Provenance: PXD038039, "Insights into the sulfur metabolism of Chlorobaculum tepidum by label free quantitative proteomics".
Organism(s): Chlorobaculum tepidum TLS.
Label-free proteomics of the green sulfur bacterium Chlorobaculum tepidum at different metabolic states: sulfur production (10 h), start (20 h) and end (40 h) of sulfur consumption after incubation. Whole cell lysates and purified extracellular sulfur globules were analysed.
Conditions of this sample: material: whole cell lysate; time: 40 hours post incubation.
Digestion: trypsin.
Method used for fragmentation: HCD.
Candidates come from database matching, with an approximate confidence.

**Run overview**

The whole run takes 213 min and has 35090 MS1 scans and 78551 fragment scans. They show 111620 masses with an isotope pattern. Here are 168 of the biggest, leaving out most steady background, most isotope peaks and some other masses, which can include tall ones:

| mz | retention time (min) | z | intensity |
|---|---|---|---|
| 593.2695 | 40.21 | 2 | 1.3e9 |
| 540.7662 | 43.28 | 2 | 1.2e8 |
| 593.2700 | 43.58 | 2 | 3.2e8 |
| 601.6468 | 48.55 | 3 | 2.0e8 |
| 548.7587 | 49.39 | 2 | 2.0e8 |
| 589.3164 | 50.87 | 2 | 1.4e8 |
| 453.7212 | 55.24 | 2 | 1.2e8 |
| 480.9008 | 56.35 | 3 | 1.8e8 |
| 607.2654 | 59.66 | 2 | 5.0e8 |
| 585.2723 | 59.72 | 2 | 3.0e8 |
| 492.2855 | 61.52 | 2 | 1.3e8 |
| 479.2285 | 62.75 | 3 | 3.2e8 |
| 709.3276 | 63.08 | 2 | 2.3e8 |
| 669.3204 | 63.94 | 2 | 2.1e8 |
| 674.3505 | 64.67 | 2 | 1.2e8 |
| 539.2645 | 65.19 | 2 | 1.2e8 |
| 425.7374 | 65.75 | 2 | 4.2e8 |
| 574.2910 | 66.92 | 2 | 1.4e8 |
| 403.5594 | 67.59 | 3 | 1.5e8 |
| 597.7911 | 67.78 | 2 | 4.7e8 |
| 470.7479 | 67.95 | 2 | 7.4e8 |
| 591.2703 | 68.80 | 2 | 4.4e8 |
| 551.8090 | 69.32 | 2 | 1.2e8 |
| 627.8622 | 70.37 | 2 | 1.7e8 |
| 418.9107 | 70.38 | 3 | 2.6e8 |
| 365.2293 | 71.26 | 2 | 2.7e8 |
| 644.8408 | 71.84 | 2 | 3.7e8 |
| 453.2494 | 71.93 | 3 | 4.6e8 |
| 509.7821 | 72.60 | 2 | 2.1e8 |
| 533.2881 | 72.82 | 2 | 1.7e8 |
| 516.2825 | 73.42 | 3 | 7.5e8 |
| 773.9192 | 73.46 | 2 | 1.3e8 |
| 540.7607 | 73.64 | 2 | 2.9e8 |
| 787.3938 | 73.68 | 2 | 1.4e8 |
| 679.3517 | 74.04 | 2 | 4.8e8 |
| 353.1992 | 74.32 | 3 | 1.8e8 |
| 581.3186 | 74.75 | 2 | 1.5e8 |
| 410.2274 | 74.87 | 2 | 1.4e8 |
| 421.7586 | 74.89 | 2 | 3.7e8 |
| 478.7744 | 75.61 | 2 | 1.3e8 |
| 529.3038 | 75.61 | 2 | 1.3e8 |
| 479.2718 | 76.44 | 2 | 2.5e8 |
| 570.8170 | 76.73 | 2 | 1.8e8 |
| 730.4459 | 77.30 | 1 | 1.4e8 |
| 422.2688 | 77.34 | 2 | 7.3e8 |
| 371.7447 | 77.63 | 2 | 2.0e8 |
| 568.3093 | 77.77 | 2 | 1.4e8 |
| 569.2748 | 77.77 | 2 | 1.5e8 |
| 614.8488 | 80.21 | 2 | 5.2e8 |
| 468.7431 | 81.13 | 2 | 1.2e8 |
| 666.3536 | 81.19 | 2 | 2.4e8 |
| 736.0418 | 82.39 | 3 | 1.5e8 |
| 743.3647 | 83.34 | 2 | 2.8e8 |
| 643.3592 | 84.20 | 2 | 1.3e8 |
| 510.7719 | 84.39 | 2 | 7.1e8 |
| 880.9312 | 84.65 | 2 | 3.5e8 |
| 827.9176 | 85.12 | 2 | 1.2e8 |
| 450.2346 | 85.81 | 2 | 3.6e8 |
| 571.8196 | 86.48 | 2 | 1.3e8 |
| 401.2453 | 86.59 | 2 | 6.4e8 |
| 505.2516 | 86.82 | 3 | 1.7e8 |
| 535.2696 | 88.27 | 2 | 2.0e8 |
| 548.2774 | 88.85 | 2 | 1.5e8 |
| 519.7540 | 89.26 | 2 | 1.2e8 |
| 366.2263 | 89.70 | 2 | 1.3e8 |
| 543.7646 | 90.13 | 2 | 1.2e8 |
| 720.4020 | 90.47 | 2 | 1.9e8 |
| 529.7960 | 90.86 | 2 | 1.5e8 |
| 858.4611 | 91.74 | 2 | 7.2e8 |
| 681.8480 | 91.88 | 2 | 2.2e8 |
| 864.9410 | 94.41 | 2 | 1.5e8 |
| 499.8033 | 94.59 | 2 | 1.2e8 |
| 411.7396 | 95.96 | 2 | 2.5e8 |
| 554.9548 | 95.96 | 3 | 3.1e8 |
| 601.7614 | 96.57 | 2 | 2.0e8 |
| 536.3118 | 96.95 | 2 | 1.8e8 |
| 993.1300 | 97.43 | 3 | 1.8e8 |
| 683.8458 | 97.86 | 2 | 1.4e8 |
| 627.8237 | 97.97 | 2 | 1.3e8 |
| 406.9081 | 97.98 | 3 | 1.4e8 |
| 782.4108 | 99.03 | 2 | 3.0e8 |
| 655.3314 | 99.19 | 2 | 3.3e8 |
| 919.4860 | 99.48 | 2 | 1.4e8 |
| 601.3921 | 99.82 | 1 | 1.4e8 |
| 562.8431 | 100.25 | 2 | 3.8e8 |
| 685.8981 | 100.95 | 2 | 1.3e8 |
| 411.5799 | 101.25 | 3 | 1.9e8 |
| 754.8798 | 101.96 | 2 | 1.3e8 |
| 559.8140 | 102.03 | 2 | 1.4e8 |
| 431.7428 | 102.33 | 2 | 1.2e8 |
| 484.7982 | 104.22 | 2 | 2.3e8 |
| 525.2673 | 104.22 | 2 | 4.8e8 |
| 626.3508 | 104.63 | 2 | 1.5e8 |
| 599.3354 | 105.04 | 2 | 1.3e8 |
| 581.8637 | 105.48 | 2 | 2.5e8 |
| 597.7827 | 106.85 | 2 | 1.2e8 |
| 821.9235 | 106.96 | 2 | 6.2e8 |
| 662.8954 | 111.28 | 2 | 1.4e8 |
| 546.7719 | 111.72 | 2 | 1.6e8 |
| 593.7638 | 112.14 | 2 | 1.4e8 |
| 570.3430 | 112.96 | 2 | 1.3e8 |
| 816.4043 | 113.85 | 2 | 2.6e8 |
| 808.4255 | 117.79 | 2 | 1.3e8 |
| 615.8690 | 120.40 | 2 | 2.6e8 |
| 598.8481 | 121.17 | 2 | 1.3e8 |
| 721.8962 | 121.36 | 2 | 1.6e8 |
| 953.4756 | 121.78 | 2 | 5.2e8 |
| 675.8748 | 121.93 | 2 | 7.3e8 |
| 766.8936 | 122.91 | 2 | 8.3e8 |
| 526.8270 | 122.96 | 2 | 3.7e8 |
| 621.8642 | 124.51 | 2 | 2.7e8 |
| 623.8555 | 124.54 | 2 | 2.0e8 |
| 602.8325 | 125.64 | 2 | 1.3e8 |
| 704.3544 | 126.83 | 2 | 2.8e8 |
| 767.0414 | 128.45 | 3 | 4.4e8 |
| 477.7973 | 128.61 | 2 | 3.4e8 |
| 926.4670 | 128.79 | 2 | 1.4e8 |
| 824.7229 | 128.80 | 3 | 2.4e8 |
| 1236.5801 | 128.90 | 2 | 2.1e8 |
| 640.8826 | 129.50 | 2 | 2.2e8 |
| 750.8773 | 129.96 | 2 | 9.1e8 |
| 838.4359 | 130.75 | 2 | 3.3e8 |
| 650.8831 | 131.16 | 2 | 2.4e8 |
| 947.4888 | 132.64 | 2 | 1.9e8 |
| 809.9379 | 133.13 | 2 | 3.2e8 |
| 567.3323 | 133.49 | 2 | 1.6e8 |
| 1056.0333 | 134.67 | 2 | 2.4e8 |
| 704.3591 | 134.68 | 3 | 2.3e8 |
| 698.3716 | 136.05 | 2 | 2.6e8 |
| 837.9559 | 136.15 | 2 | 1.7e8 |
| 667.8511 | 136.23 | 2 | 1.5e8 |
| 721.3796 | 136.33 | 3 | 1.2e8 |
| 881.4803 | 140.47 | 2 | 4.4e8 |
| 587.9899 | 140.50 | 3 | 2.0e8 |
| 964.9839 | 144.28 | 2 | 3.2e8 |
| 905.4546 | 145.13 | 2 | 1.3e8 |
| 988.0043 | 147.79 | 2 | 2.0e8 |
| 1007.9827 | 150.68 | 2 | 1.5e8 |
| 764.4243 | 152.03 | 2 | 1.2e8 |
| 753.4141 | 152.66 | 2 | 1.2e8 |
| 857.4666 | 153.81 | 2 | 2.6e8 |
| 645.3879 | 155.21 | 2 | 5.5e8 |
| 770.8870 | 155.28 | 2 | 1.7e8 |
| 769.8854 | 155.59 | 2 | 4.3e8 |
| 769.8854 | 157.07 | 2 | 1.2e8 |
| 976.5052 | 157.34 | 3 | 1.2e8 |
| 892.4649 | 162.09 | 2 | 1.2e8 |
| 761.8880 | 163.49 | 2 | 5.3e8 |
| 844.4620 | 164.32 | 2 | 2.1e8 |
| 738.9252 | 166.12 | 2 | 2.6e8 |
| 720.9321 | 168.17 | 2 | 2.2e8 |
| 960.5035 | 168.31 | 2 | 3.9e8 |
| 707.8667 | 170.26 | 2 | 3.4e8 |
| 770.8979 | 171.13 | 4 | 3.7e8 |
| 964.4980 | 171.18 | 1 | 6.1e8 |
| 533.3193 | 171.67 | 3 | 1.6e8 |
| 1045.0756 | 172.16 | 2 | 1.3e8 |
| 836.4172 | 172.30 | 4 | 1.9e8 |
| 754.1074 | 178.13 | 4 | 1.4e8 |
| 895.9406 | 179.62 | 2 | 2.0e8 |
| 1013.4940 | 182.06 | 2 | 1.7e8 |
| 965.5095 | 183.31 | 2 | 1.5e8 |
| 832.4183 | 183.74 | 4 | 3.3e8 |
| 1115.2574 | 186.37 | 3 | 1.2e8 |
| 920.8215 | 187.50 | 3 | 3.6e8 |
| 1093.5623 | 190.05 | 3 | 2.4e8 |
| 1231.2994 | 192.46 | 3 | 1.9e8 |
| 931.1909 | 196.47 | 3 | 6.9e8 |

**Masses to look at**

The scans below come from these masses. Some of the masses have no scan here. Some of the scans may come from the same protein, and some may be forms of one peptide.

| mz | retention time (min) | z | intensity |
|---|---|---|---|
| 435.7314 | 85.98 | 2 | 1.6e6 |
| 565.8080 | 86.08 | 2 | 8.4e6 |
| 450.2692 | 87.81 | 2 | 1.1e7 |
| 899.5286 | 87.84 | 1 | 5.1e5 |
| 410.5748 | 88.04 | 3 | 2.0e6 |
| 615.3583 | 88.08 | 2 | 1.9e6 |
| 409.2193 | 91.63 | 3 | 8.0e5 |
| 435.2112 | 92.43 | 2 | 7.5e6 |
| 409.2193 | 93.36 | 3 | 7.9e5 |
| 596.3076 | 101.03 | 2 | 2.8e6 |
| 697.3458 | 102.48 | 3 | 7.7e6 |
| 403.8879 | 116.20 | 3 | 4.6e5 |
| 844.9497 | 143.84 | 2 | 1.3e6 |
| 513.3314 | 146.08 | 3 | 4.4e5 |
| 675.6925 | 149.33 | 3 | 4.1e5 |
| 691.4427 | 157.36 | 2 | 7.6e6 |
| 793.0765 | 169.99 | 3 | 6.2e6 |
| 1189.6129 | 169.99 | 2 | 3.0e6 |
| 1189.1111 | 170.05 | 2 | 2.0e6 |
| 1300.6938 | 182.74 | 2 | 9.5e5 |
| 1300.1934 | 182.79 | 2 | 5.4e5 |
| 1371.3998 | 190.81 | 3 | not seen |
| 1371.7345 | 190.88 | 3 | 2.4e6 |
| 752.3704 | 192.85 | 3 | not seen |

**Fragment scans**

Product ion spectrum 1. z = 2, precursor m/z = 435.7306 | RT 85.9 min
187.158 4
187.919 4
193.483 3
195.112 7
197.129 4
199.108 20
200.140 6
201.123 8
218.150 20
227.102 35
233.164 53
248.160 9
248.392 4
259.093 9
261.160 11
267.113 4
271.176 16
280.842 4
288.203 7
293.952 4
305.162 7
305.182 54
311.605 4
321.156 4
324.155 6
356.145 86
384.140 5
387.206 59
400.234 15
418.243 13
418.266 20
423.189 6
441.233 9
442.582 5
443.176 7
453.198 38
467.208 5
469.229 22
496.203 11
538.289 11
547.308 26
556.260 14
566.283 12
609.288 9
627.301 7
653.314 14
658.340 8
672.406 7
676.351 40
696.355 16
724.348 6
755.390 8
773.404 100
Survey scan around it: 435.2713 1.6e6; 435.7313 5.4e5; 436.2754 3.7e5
First choice: PPEEISAK (0.99)
Protein: Phytoene desaturase (CT0807, Q8KE83)
Peak identities:
195.112 → b2
199.108 → int PE-CO
200.140 → y2-H2O
201.123 → y2-NH3
218.150 → y2
227.102 → int PE
259.093 → int EE
305.182 → y3
324.155 → b3
356.145 → int PEE
387.206 → y7^2
418.266 → y4
453.198 → b4
469.229 → int PEEI
538.289 → a5
547.308 → y5
556.260 → int PEEIS
566.283 → b5
627.301 → int PEEISA
653.314 → b6
658.340 → y6-H2O
676.351 → y6
696.355 → a7
724.348 → b7
755.390 → y7-H2O
773.404 → y7

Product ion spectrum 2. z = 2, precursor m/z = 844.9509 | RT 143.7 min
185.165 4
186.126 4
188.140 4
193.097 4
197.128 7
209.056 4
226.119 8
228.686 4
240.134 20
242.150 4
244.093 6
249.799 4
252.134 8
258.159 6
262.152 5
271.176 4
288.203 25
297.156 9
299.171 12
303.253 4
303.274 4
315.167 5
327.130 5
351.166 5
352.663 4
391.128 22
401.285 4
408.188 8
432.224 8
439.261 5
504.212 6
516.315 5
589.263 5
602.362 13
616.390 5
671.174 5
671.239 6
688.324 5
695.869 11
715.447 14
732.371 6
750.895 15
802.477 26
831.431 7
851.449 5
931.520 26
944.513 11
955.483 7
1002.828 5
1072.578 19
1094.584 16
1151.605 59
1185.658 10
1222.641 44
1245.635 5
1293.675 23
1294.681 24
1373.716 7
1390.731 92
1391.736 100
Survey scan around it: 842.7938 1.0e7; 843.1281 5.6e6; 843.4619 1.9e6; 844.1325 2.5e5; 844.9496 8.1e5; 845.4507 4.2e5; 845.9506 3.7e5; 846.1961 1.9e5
First choice: GLQPAAGYESLSNILR (0.99)
Protein: Protein BatD (CT0061, Q8KGA7)
Peak identities:
226.119 → int QP
240.134 → int PAA
242.150 → int LQ
271.176 → a3
288.203 → y2
297.156 → int QPA
299.171 → b3
315.167 → int LSN
401.285 → y3
589.263 → int PAAGYE
602.362 → y5
695.869 → y13^2
715.447 → y6
750.895 → y14-H2O^2
802.477 → y7
931.520 → y8
1094.584 → y9
1151.605 → y10
1222.641 → y11
1293.675 → y12
1294.681 → y12+i
1373.716 → y13-NH3
1390.731 → y13
1391.736 → y13+i
Probably mixed in: M(ox)DQLIQLVEATQQR (2+, m/z 844.94): b3 391.128, b4 504.212, y7 831.431, y8 944.513, y9 1072.578, y10 1185.658

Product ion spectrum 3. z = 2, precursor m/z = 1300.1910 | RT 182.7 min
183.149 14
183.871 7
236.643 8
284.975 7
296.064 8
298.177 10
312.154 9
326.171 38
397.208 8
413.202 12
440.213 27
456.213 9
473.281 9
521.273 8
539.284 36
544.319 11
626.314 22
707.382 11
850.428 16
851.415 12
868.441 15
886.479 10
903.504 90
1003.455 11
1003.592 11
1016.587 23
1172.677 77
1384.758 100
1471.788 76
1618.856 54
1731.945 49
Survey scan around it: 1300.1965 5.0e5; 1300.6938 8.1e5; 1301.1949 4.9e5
First choice: EISPIDNVLFSPDGVIPVYANLAR (0.90)
Protein: Phytoene desaturase (CT0807, Q8KE83)
Peak identities:
298.177 → int ISP
312.154 → b3-H2O
326.171 → int PID
413.202 → int SPID
440.213 → int PIDN
473.281 → y4
539.284 → int PIDNV
544.319 → y5
707.382 → y6
850.428 → b8-H2O
851.415 → b8-NH3
868.441 → b8
886.479 → y8-NH3
903.504 → y8
1016.587 → y9
1172.677 → y11
1384.758 → y13
1471.788 → y14
1618.856 → y15
1731.945 → y16

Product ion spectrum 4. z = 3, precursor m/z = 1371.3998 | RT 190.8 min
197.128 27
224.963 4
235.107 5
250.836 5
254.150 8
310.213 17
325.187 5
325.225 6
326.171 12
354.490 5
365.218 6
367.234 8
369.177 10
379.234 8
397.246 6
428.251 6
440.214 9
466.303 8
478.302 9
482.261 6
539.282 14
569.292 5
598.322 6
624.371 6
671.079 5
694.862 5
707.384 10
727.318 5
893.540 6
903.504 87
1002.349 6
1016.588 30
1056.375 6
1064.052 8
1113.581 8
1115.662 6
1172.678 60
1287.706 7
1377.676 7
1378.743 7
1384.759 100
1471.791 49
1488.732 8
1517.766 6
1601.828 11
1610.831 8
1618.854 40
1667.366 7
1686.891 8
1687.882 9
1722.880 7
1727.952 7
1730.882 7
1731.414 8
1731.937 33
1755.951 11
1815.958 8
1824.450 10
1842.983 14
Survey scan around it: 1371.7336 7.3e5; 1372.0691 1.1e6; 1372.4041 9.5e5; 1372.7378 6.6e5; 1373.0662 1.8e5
Compared with scan 3, the neutral mass is about 1512.81 Da heavier. Recurring here: that scan's y6, y8, y9, y11, y13, y14, y15 and y16.
First choice: GVPVISVQLWYDREISPIDNVLFSPDGVIPVYANLAR (0.90)
Protein: Phytoene desaturase (CT0807, Q8KE83)
Peak identities:
197.128 → int VP
235.107 → int FS
254.150 → b3
310.213 → int PVI
326.171 → int PID
367.234 → int GVIP
369.177 → int PDGV
397.246 → int PVIS
428.251 → int ISVQ
440.214 → int PIDN
466.303 → b5
482.261 → int PDGVI
539.282 → int PIDNV
624.371 → int PVISVQ
707.384 → y6
893.540 → b9
903.504 → y8
1016.588 → y9
1115.662 → y10
1172.678 → y11
1287.706 → y12
1384.759 → y13
1471.791 → y14
1601.828 → y15-NH3
1618.854 → y15
1727.952 → a15
1730.882 → y30^2
1731.937 → y16
1755.951 → b15
1842.983 → b16

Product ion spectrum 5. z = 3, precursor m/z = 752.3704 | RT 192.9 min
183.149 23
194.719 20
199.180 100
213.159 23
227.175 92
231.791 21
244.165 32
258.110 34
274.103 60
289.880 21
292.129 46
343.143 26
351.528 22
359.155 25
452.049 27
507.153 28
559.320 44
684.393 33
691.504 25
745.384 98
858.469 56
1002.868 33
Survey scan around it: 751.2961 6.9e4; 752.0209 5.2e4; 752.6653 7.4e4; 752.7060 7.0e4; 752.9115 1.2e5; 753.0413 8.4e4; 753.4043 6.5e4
First choice: YQFGALEMVTQEIADELAAR (0.60)
Protein: Protein BatD (CT0061, Q8KGA7), if the peptide is right
Peak identities:
292.129 → b2
359.155 → int TQE
559.320 → y5
745.384 → y7
858.469 → y8

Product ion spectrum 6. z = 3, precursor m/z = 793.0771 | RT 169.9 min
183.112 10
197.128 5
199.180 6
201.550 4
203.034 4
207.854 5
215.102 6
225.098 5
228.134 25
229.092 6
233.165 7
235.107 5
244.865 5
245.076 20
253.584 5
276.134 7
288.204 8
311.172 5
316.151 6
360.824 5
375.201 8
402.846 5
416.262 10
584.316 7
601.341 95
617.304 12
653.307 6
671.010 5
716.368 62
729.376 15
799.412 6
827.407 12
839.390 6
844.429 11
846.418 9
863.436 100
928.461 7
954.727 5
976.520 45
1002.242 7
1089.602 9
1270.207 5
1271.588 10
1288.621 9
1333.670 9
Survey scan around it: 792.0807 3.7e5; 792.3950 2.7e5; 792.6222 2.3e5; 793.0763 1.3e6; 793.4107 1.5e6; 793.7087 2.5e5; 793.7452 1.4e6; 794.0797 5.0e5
First choice: GAVFQNNITVDELLFDGQQIR (0.99)
Protein: Phytoene desaturase (CT0807, Q8KE83)
Peak identities:
215.102 → int VD
228.134 → b3
229.092 → int NN
245.076 → int DE
276.134 → int FQ
288.204 → y2
316.151 → int TVD
375.201 → b4
416.262 → y3
584.316 → y5-NH3
601.341 → y5
617.304 → b6
716.368 → y6
827.407 → b8-NH3
844.429 → b8
846.418 → y7-NH3
863.436 → y7
976.520 → y8
1089.602 → y9
1271.588 → b12-NH3
1288.621 → b12
1333.670 → y11

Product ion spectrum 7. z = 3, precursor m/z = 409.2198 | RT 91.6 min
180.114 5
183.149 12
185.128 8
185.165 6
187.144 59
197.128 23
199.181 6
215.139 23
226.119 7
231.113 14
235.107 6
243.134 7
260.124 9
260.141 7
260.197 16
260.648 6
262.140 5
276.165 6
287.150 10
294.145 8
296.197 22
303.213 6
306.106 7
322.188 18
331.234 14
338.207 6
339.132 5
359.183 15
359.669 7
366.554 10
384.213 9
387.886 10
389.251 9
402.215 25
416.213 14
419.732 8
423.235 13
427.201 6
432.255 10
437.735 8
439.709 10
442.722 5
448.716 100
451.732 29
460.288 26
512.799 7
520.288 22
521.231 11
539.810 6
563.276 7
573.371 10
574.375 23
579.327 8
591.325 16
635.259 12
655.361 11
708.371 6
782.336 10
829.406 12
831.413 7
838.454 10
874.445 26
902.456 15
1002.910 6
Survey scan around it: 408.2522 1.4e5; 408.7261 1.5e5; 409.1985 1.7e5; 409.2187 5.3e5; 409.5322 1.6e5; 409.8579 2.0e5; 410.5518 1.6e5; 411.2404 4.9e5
First choice: M(ox)FRPM(ox)SLALK (0.90)
Protein: Phytoene desaturase (CT0807, Q8KE83)
Peak identities:
231.113 → b2-CH4SO
260.197 → y2
331.234 → y3
387.886 → prec-CH4SO^3
539.810 → y9^2
782.336 → b6
831.413 → b7-CH4SO
902.456 → b8-CH4SO

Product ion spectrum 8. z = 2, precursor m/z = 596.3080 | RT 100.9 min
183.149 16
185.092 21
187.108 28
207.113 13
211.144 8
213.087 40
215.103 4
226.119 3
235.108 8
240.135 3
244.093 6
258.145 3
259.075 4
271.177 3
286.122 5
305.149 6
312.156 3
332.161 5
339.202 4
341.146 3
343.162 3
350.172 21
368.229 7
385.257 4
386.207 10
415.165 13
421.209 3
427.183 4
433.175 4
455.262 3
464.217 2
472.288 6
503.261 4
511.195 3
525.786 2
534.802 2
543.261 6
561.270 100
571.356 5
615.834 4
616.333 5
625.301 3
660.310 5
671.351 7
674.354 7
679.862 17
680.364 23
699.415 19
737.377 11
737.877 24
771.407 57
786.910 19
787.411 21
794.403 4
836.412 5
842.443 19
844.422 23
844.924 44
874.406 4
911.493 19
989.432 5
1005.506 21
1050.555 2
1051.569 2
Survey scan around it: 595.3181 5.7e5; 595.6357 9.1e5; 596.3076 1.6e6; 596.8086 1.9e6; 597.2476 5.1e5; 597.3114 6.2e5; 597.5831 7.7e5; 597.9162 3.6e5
First choice: SVYAPLPGMEK (0.99)
Protein: Phytoene desaturase (CT0807, Q8KE83)
Peak identities:
187.108 → b2
258.145 → y2-H2O
286.122 → int PGM
332.161 → b3-H2O
350.172 → b3
386.207 → y7^2
415.165 → int PGME
421.209 → b4
464.217 → y4
503.261 → y9^2
543.261 → y5-H2O
561.270 → y5
625.301 → int PLPGME
674.354 → y6
771.407 → y7
842.443 → y8
1005.506 → y9

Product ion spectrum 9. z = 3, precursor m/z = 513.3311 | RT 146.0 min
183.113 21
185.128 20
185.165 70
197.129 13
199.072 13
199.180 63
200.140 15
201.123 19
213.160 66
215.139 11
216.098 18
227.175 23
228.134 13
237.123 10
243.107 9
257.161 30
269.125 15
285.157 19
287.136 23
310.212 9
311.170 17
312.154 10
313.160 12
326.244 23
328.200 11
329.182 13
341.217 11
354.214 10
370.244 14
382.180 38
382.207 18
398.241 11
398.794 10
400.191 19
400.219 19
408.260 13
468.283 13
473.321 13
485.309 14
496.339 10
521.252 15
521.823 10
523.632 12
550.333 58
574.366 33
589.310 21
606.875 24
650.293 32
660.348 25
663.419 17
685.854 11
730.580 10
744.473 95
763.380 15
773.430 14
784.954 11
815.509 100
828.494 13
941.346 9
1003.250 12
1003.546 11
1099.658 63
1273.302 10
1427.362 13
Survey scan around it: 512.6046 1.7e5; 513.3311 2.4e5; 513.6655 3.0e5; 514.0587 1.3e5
First choice: VLIIGGGLAGLTAVKR (0.99)
Protein: Phytoene desaturase (CT0807, Q8KE83)
Peak identities:
185.128 → int LA
185.165 → a2
197.129 → int LT-H2O
199.180 → int LI-CO
213.160 → b2
215.139 → int LT
227.175 → int LI
228.134 → int IGG
285.157 → int IGGG
326.244 → b3
341.217 → int IIGG
408.260 → y8^2
473.321 → y4
521.823 → y11^2
550.333 → y12^2
574.366 → y5
606.875 → y13^2
663.419 → y14^2
744.473 → y7
815.509 → y8
1099.658 → y12
Probably mixed in: RLFGDAIIESMQR (3+, m/z 512.60): y4 521.252, b5 589.310, y5 650.293, b6 660.348, y6 763.380, b7 773.430

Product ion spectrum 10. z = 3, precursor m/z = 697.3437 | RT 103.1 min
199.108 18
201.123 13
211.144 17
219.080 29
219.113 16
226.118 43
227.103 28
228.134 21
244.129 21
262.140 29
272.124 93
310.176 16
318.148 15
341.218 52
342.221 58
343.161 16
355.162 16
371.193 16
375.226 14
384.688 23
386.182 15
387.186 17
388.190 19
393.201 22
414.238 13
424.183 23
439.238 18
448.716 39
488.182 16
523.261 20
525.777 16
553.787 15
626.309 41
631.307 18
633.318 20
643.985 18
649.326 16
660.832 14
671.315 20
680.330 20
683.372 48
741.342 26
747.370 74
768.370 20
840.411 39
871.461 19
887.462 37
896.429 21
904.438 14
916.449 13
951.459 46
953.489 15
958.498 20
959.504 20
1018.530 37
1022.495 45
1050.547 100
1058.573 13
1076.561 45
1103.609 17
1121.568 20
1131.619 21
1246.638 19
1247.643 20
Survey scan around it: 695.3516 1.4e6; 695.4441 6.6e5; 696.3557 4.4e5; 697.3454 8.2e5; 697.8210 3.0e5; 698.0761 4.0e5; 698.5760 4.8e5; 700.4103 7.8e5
First choice: GSPQEYLHQPLVDYSTQK (0.90)
Protein: Phytoene desaturase (CT0807, Q8KE83)
Peak identities:
525.777 → y9^2
626.309 → y5
649.326 → y11-H2O^2
741.342 → y6
840.411 → y7
916.449 → y15-NH3^2
953.489 → y8
1050.547 → y9

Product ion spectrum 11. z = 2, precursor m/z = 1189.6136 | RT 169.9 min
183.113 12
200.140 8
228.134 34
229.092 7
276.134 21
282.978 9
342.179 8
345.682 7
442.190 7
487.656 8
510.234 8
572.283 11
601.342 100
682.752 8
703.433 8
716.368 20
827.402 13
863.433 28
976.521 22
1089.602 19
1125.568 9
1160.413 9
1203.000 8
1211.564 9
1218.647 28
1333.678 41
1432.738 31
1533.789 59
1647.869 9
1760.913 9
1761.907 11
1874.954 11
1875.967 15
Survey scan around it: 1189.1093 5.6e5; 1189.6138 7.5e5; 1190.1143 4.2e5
First choice: GAVFQNNITVDELLFDGQQIR via the M+1 peak (0.98)
Protein: Phytoene desaturase (CT0807, Q8KE83)
Peak identities:
200.140 → a3
228.134 → b3
229.092 → int NN
276.134 → int FQ
342.179 → int NNI
601.342 → y5
716.368 → y6
827.402 → b8-NH3
863.433 → y7
976.521 → y8
1089.602 → y9
1218.647 → y10
1333.678 → y11
1432.738 → y12
1533.789 → y13
1760.913 → y15
1761.907 → y15+i
1874.954 → y16
1875.967 → y16+i

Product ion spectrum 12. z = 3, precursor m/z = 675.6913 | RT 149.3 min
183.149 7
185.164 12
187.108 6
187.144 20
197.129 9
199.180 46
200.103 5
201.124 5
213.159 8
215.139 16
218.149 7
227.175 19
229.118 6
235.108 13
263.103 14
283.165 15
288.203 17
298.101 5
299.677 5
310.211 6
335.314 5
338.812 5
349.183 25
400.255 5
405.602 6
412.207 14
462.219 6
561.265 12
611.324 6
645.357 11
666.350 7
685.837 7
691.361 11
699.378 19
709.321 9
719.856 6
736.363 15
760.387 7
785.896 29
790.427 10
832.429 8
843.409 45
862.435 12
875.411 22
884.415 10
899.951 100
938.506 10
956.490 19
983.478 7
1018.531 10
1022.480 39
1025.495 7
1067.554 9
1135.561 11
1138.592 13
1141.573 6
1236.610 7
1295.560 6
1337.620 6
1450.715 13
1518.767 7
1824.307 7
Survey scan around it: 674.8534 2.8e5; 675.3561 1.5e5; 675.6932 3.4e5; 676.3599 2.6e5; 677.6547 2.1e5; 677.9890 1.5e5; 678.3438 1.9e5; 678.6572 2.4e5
First choice: IILDVTETFYRIPDSSR (0.99)
Protein: Phytoene desaturase (CT0807, Q8KE83)
Peak identities:
199.180 → a2
227.175 → b2
349.183 → y3
561.265 → y5
685.837 → y11^2
736.363 → y12^2
785.896 → y13^2
843.409 → y14^2
899.951 → y15^2
956.490 → y16^2
Probably mixed in: LTIFDDELDLR (2+, m/z 675.35): b2 215.139, y2 288.203, y5 645.357, y6 760.387, y7 875.411, y8 1022.480, y9 1135.561, y10 1236.610

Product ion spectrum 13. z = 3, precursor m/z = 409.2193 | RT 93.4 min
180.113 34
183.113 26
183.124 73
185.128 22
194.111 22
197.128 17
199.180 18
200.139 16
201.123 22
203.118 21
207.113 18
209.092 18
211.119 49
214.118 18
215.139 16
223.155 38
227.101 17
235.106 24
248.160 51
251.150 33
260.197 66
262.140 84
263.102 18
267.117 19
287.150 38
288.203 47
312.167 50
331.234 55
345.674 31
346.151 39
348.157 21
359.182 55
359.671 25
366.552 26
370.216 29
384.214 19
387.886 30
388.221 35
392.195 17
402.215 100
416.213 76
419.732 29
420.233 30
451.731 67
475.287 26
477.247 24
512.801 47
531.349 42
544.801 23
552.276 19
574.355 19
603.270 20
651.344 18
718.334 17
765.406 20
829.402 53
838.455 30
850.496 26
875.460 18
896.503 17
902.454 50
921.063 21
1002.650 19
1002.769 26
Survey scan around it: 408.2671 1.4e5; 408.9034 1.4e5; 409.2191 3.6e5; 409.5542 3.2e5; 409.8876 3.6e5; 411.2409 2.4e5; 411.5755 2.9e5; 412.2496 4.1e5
First choice: M(ox)FRPM(ox)SLALK (0.90)
Protein: Phytoene desaturase (CT0807, Q8KE83)
Peak identities:
260.197 → y2
267.117 → a2
331.234 → y3
348.157 → b5^2
387.886 → prec-CH4SO^3
388.221 → y7^2
531.349 → y5
718.334 → b6-CH4SO
902.454 → b8-CH4SO
Probably mixed in: HIATEVVNITK (3+, m/z 408.90): y2 248.160, b2 251.150, y4 475.287, b5 552.276, y5 574.355, b6 651.344

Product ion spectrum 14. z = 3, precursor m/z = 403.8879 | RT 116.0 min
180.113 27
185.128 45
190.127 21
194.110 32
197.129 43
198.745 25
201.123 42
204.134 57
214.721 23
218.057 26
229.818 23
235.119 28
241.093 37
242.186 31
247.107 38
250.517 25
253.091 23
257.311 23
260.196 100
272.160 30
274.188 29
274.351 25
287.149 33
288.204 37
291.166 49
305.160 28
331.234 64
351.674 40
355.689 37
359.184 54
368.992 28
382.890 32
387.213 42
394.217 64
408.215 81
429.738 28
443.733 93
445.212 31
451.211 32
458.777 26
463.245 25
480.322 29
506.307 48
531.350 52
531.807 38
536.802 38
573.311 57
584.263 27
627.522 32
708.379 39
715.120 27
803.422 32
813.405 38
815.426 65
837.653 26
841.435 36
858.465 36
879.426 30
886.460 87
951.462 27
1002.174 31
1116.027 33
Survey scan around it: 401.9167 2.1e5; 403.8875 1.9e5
Against scan 13, this peptide measures about 15.99 Da lighter. Shared peaks include scan 13's y2, y3 and y5.
First choice: M(ox)FRPMSLALK (0.85)
Protein: Phytoene desaturase (CT0807, Q8KE83)
Peak identities:
242.186 → y2-H2O
260.196 → y2
331.234 → y3
387.213 → b3-CH4SO
451.211 → b3
531.350 → y5
531.807 → y9^2
815.426 → b7-CH4SO
879.426 → b7
886.460 → b8-CH4SO

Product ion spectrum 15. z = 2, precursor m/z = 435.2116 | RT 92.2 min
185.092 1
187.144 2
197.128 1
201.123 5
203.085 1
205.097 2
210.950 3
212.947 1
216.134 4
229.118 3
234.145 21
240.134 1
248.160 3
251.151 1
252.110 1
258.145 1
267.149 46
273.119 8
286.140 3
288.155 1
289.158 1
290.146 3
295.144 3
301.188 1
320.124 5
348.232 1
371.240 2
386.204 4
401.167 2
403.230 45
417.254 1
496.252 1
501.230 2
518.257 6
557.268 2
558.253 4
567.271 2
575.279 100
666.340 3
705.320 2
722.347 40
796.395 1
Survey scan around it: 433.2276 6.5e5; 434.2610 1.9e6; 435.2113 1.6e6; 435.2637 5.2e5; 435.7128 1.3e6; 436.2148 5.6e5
First choice: FFGDLDR (0.99)
Protein: Phytoene desaturase (CT0807, Q8KE83)
Peak identities:
201.123 → int DL-CO
205.097 → int FG
229.118 → int DL
267.149 → a2
273.119 → y2-NH3
286.140 → int GDL
290.146 → y2
295.144 → b2
320.124 → int FGD
386.204 → y3-NH3
401.167 → int GDLD
403.230 → y3
501.230 → y4-NH3
518.257 → y4
557.268 → y5-H2O
558.253 → y5-NH3
575.279 → y5
705.320 → y6-NH3
722.347 → y6

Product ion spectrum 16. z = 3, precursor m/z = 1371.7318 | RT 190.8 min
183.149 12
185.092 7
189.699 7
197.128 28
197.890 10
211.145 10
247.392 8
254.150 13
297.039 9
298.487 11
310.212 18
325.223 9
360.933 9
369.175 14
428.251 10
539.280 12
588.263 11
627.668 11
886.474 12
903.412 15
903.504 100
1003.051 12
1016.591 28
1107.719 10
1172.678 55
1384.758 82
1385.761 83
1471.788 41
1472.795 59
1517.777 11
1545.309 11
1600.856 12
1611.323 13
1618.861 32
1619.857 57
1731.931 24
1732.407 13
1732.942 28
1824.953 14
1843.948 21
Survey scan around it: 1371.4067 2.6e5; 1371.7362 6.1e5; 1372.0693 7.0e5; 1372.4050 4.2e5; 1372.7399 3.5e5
First choice: GVPVISVQLWYDREISPIDN(deam)VLFSPDGVIPVYANLAR (0.45); alternatively GVPVISVQLWYDREISPIDNVLFSPDGVIPVYANLAR via the M+1 peak (0.35); alternatively GVPVISVQ(deam)LWYDREISPIDNVLFSPDGVIPVYANLAR (0.05)
Protein: Phytoene desaturase (CT0807, Q8KE83)
Peak identities (top candidate):
183.149 → int PI-CO
185.092 → int SP
197.128 → int VP
211.145 → int PI
254.150 → b3
310.212 → int PVI
369.175 → int PDGV
428.251 → int ISVQ
886.474 → y8-NH3
903.504 → y8
1016.591 → y9
1172.678 → y11
1384.758 → y13
1385.761 → y13+i
1471.788 → y14
1472.795 → y14+i
1517.777 → y27^2
1600.856 → y15-H2O
1618.861 → y15
1619.857 → y15+i
1731.931 → y16
1732.942 → y16+i
1824.953 → b16-H2O

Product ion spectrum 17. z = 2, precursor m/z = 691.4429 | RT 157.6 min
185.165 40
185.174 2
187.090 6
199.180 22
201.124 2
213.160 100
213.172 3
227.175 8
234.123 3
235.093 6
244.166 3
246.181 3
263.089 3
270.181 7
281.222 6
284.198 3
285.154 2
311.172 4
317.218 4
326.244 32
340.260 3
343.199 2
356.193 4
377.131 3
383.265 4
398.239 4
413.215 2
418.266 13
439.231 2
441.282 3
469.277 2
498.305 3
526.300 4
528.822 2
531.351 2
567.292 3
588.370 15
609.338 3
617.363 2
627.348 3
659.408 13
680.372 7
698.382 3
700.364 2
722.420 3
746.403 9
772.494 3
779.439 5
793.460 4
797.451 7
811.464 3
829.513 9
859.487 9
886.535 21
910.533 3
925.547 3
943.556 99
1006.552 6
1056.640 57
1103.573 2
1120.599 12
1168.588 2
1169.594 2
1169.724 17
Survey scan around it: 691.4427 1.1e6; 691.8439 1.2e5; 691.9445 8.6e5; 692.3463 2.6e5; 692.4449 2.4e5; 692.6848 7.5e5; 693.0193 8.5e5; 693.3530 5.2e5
Compared with scan 9, the neutral mass is about 156.10 Da lighter. Recurring here: that scan's b2 and b3. Moved by the same mass: that scan's y4 to 317.218 (y3 here), y5 to 418.266 (y4 here), y7 to 588.370 (y6 here), y8 to 659.408 (y7 here), y12 to 943.556 (y11 here).
First choice: VLIIGGGLAGLTAVK (0.99)
Protein: Phytoene desaturase (CT0807, Q8KE83)
Peak identities:
185.165 → a2
199.180 → int LI-CO
213.160 → b2
227.175 → int LI
246.181 → y2
284.198 → int IIG
285.154 → int IGGG
317.218 → y3
326.244 → b3
340.260 → int LII
343.199 → int AGLT
418.266 → y4
528.822 → y12^2
531.351 → y5
588.370 → y6
659.408 → y7
772.494 → y8
829.513 → y9
886.535 → y10
925.547 → y11-H2O
943.556 → y11
1056.640 → y12
1169.724 → y13

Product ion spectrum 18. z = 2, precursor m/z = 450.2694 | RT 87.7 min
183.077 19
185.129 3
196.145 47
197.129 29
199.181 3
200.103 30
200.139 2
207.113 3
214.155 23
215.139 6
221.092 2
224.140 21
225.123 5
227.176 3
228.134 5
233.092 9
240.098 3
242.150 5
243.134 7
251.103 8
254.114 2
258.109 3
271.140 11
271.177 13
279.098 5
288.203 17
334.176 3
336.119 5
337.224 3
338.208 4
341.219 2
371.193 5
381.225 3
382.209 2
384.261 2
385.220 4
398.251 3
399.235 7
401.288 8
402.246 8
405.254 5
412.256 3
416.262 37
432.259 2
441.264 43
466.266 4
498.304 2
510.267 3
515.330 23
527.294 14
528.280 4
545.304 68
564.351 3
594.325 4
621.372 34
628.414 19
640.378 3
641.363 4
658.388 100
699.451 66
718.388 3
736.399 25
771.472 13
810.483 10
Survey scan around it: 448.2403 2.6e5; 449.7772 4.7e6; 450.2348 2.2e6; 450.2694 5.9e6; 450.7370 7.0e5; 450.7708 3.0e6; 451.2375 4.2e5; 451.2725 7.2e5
First choice: QLLEQLR (0.99)
Protein: Outer membrane lipoprotein Blc (CT1096, Q8KDF4)
Peak identities:
199.181 → int LL-CO
214.155 → a2
215.139 → int LE-CO
224.140 → b2-H2O
225.123 → b2-NH3
227.176 → int LL
240.098 → int EQ-H2O
242.150 → b2
243.134 → int LE
258.109 → int EQ
271.177 → y2-NH3
288.203 → y2
337.224 → b3-H2O
338.208 → b3-NH3
371.193 → int LEQ
398.251 → y3-H2O
399.235 → y3-NH3
416.262 → y3
441.264 → prec-H2O^2
466.266 → b4-H2O
527.294 → y4-H2O
528.280 → y4-NH3
545.304 → y4
594.325 → b5-H2O
640.378 → y5-H2O
641.363 → y5-NH3
658.388 → y5
771.472 → y6
Probably mixed in: AQAILNIR (2+, m/z 449.78): b2 200.103, b3 271.140, y3 402.246, y4 515.330, y5 628.414, y6 699.451

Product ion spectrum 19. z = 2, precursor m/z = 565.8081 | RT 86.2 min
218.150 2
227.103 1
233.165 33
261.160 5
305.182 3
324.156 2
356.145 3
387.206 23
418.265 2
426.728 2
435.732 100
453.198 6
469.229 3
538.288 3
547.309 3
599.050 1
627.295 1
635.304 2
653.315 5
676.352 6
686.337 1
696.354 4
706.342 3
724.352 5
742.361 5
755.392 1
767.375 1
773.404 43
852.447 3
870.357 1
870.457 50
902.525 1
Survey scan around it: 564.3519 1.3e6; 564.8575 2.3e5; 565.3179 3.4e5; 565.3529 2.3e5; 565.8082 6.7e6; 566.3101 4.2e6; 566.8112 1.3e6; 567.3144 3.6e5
Relative to scan 1, the neutral mass is about 260.15 Da heavier. Recurring here: scan 1's y2, y3, y4, y5, y6, y7 and y7^2.
First choice: FIPPEEISAK (0.99)
Protein: Phytoene desaturase (CT0807, Q8KE83)
Peak identities:
218.150 → y2
227.103 → int PE
233.165 → a2
261.160 → b2
305.182 → y3
324.156 → int PPE
356.145 → int PEE
387.206 → y7^2
418.265 → y4
426.728 → y8-H2O^2
435.732 → y8^2
453.198 → int PPEE
469.229 → int PEEI
547.309 → y5
627.295 → int PEEISA
653.315 → int PPEEIS
676.352 → y6
755.392 → y7-H2O
773.404 → y7
852.447 → y8-H2O
870.457 → y8

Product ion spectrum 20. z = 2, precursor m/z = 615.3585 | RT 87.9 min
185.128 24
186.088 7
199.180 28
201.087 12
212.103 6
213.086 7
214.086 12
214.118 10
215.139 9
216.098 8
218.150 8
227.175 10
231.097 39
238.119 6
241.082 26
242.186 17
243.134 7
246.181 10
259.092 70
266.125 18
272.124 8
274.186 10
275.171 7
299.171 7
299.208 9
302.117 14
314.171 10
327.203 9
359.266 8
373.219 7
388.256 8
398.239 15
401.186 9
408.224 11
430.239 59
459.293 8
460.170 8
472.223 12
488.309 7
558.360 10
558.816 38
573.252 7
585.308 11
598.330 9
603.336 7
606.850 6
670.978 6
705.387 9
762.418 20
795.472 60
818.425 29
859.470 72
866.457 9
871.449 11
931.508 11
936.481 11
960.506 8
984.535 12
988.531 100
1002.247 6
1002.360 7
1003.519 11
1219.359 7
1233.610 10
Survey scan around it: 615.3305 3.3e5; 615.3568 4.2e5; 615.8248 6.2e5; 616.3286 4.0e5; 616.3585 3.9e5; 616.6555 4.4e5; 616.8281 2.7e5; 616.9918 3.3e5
First choice: LKGINTDELVK (0.99)
Protein: Outer membrane lipoprotein Blc (CT1096, Q8KDF4)
Peak identities:
242.186 → b2
246.181 → y2
299.208 → b3
359.266 → y3
460.170 → int NTDE
488.309 → y4
558.816 → y10^2
603.336 → y5
606.850 → prec-NH3^2
818.425 → y7
871.449 → b8
931.508 → y8
984.535 → b9
988.531 → y9
Probably mixed in: EELPGM(ox)VALQK (2+, m/z 615.82): b2 259.092, y2 275.171, y3 388.256, y4 459.293, y5 558.360, y7 762.418, y8 859.470

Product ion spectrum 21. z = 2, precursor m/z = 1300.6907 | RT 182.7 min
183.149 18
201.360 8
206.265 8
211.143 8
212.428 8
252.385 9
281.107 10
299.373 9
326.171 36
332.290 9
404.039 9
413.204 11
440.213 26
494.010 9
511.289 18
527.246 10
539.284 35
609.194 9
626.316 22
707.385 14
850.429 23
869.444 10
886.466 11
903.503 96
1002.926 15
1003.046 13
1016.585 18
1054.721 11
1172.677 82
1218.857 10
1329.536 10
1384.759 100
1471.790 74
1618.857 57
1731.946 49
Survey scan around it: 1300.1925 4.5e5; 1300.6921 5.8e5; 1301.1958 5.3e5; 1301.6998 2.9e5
First choice: EISPIDNVLFSPDGVIPVYANLAR via the M+1 peak (0.90)
Protein: Phytoene desaturase (CT0807, Q8KE83)
Peak identities:
183.149 → int PI-CO
211.143 → int PI
326.171 → int PID
413.204 → int SPID
440.213 → int PIDN
539.284 → int PIDNV
707.385 → y6
850.429 → b8-H2O
903.503 → y8
1016.585 → y9
1172.677 → y11
1384.759 → y13
1471.790 → y14
1618.857 → y15
1731.946 → y16

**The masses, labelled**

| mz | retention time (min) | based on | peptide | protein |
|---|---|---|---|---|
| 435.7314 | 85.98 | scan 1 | PPEEISAK | Phytoene desaturase (Q8KE83) |
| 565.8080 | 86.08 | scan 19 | FIPPEEISAK | Phytoene desaturase (Q8KE83) |
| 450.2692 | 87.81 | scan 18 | QLLEQLR | Outer membrane lipoprotein Blc (Q8KDF4) |
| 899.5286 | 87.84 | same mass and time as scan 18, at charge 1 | QLLEQLR | Outer membrane lipoprotein Blc (Q8KDF4) |
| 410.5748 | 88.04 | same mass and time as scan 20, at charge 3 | LKGINTDELVK | Outer membrane lipoprotein Blc (Q8KDF4) |
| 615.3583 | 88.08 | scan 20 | LKGINTDELVK | Outer membrane lipoprotein Blc (Q8KDF4) |
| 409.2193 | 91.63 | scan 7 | M(ox)FRPM(ox)SLALK | Phytoene desaturase (Q8KE83) |
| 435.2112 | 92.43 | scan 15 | FFGDLDR | Phytoene desaturase (Q8KE83) |
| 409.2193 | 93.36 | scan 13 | M(ox)FRPM(ox)SLALK | Phytoene desaturase (Q8KE83) |
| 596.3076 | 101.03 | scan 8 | SVYAPLPGMEK | Phytoene desaturase (Q8KE83) |
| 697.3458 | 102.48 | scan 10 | GSPQEYLHQPLVDYSTQK | Phytoene desaturase (Q8KE83) |
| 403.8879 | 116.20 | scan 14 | M(ox)FRPMSLALK | Phytoene desaturase (Q8KE83) |
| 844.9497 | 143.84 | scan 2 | GLQPAAGYESLSNILR | Protein BatD (Q8KGA7) |
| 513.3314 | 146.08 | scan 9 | VLIIGGGLAGLTAVKR | Phytoene desaturase (Q8KE83) |
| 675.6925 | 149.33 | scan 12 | IILDVTETFYRIPDSSR | Phytoene desaturase (Q8KE83) |
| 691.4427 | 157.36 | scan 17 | VLIIGGGLAGLTAVK | Phytoene desaturase (Q8KE83) |
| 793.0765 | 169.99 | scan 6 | GAVFQNNITVDELLFDGQQIR | Phytoene desaturase (Q8KE83) |
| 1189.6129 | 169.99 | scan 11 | GAVFQNNITVDELLFDGQQIR via the M+1 peak | Phytoene desaturase (Q8KE83) |
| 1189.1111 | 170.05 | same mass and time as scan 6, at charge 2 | GAVFQNNITVDELLFDGQQIR | Phytoene desaturase (Q8KE83) |
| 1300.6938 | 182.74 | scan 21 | EISPIDNVLFSPDGVIPVYANLAR via the M+1 peak | Phytoene desaturase (Q8KE83) |
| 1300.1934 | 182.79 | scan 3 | EISPIDNVLFSPDGVIPVYANLAR | Phytoene desaturase (Q8KE83) |
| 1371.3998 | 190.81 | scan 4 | GVPVISVQLWYDREISPIDNVLFSPDGVIPVYANLAR | Phytoene desaturase (Q8KE83) |
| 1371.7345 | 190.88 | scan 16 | GVPVISVQLWYDREISPIDN(deam)VLFSPDGVIPVYANLAR (uncertain) | Phytoene desaturase (Q8KE83) |
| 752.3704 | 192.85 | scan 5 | YQFGALEMVTQEIADELAAR (uncertain) | Protein BatD (Q8KGA7), if the peptide is right |

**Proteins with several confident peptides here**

- Scans 1, 3, 4, 6, 7, 8, 9, 10, 11, 12, 13, 14, 15, 16, 17, 19 and 21: 12 peptides of Phytoene desaturase (CT0807, Q8KE83). These scans cover residues 11-26, 173-209, 215-253, 291-297, 300-336 and 405-415 of its 465 residues.
- Scans 18 and 20: 2 peptides of Outer membrane lipoprotein Blc (CT1096, Q8KDF4). These scans cover residues 140-157 of its 161 residues.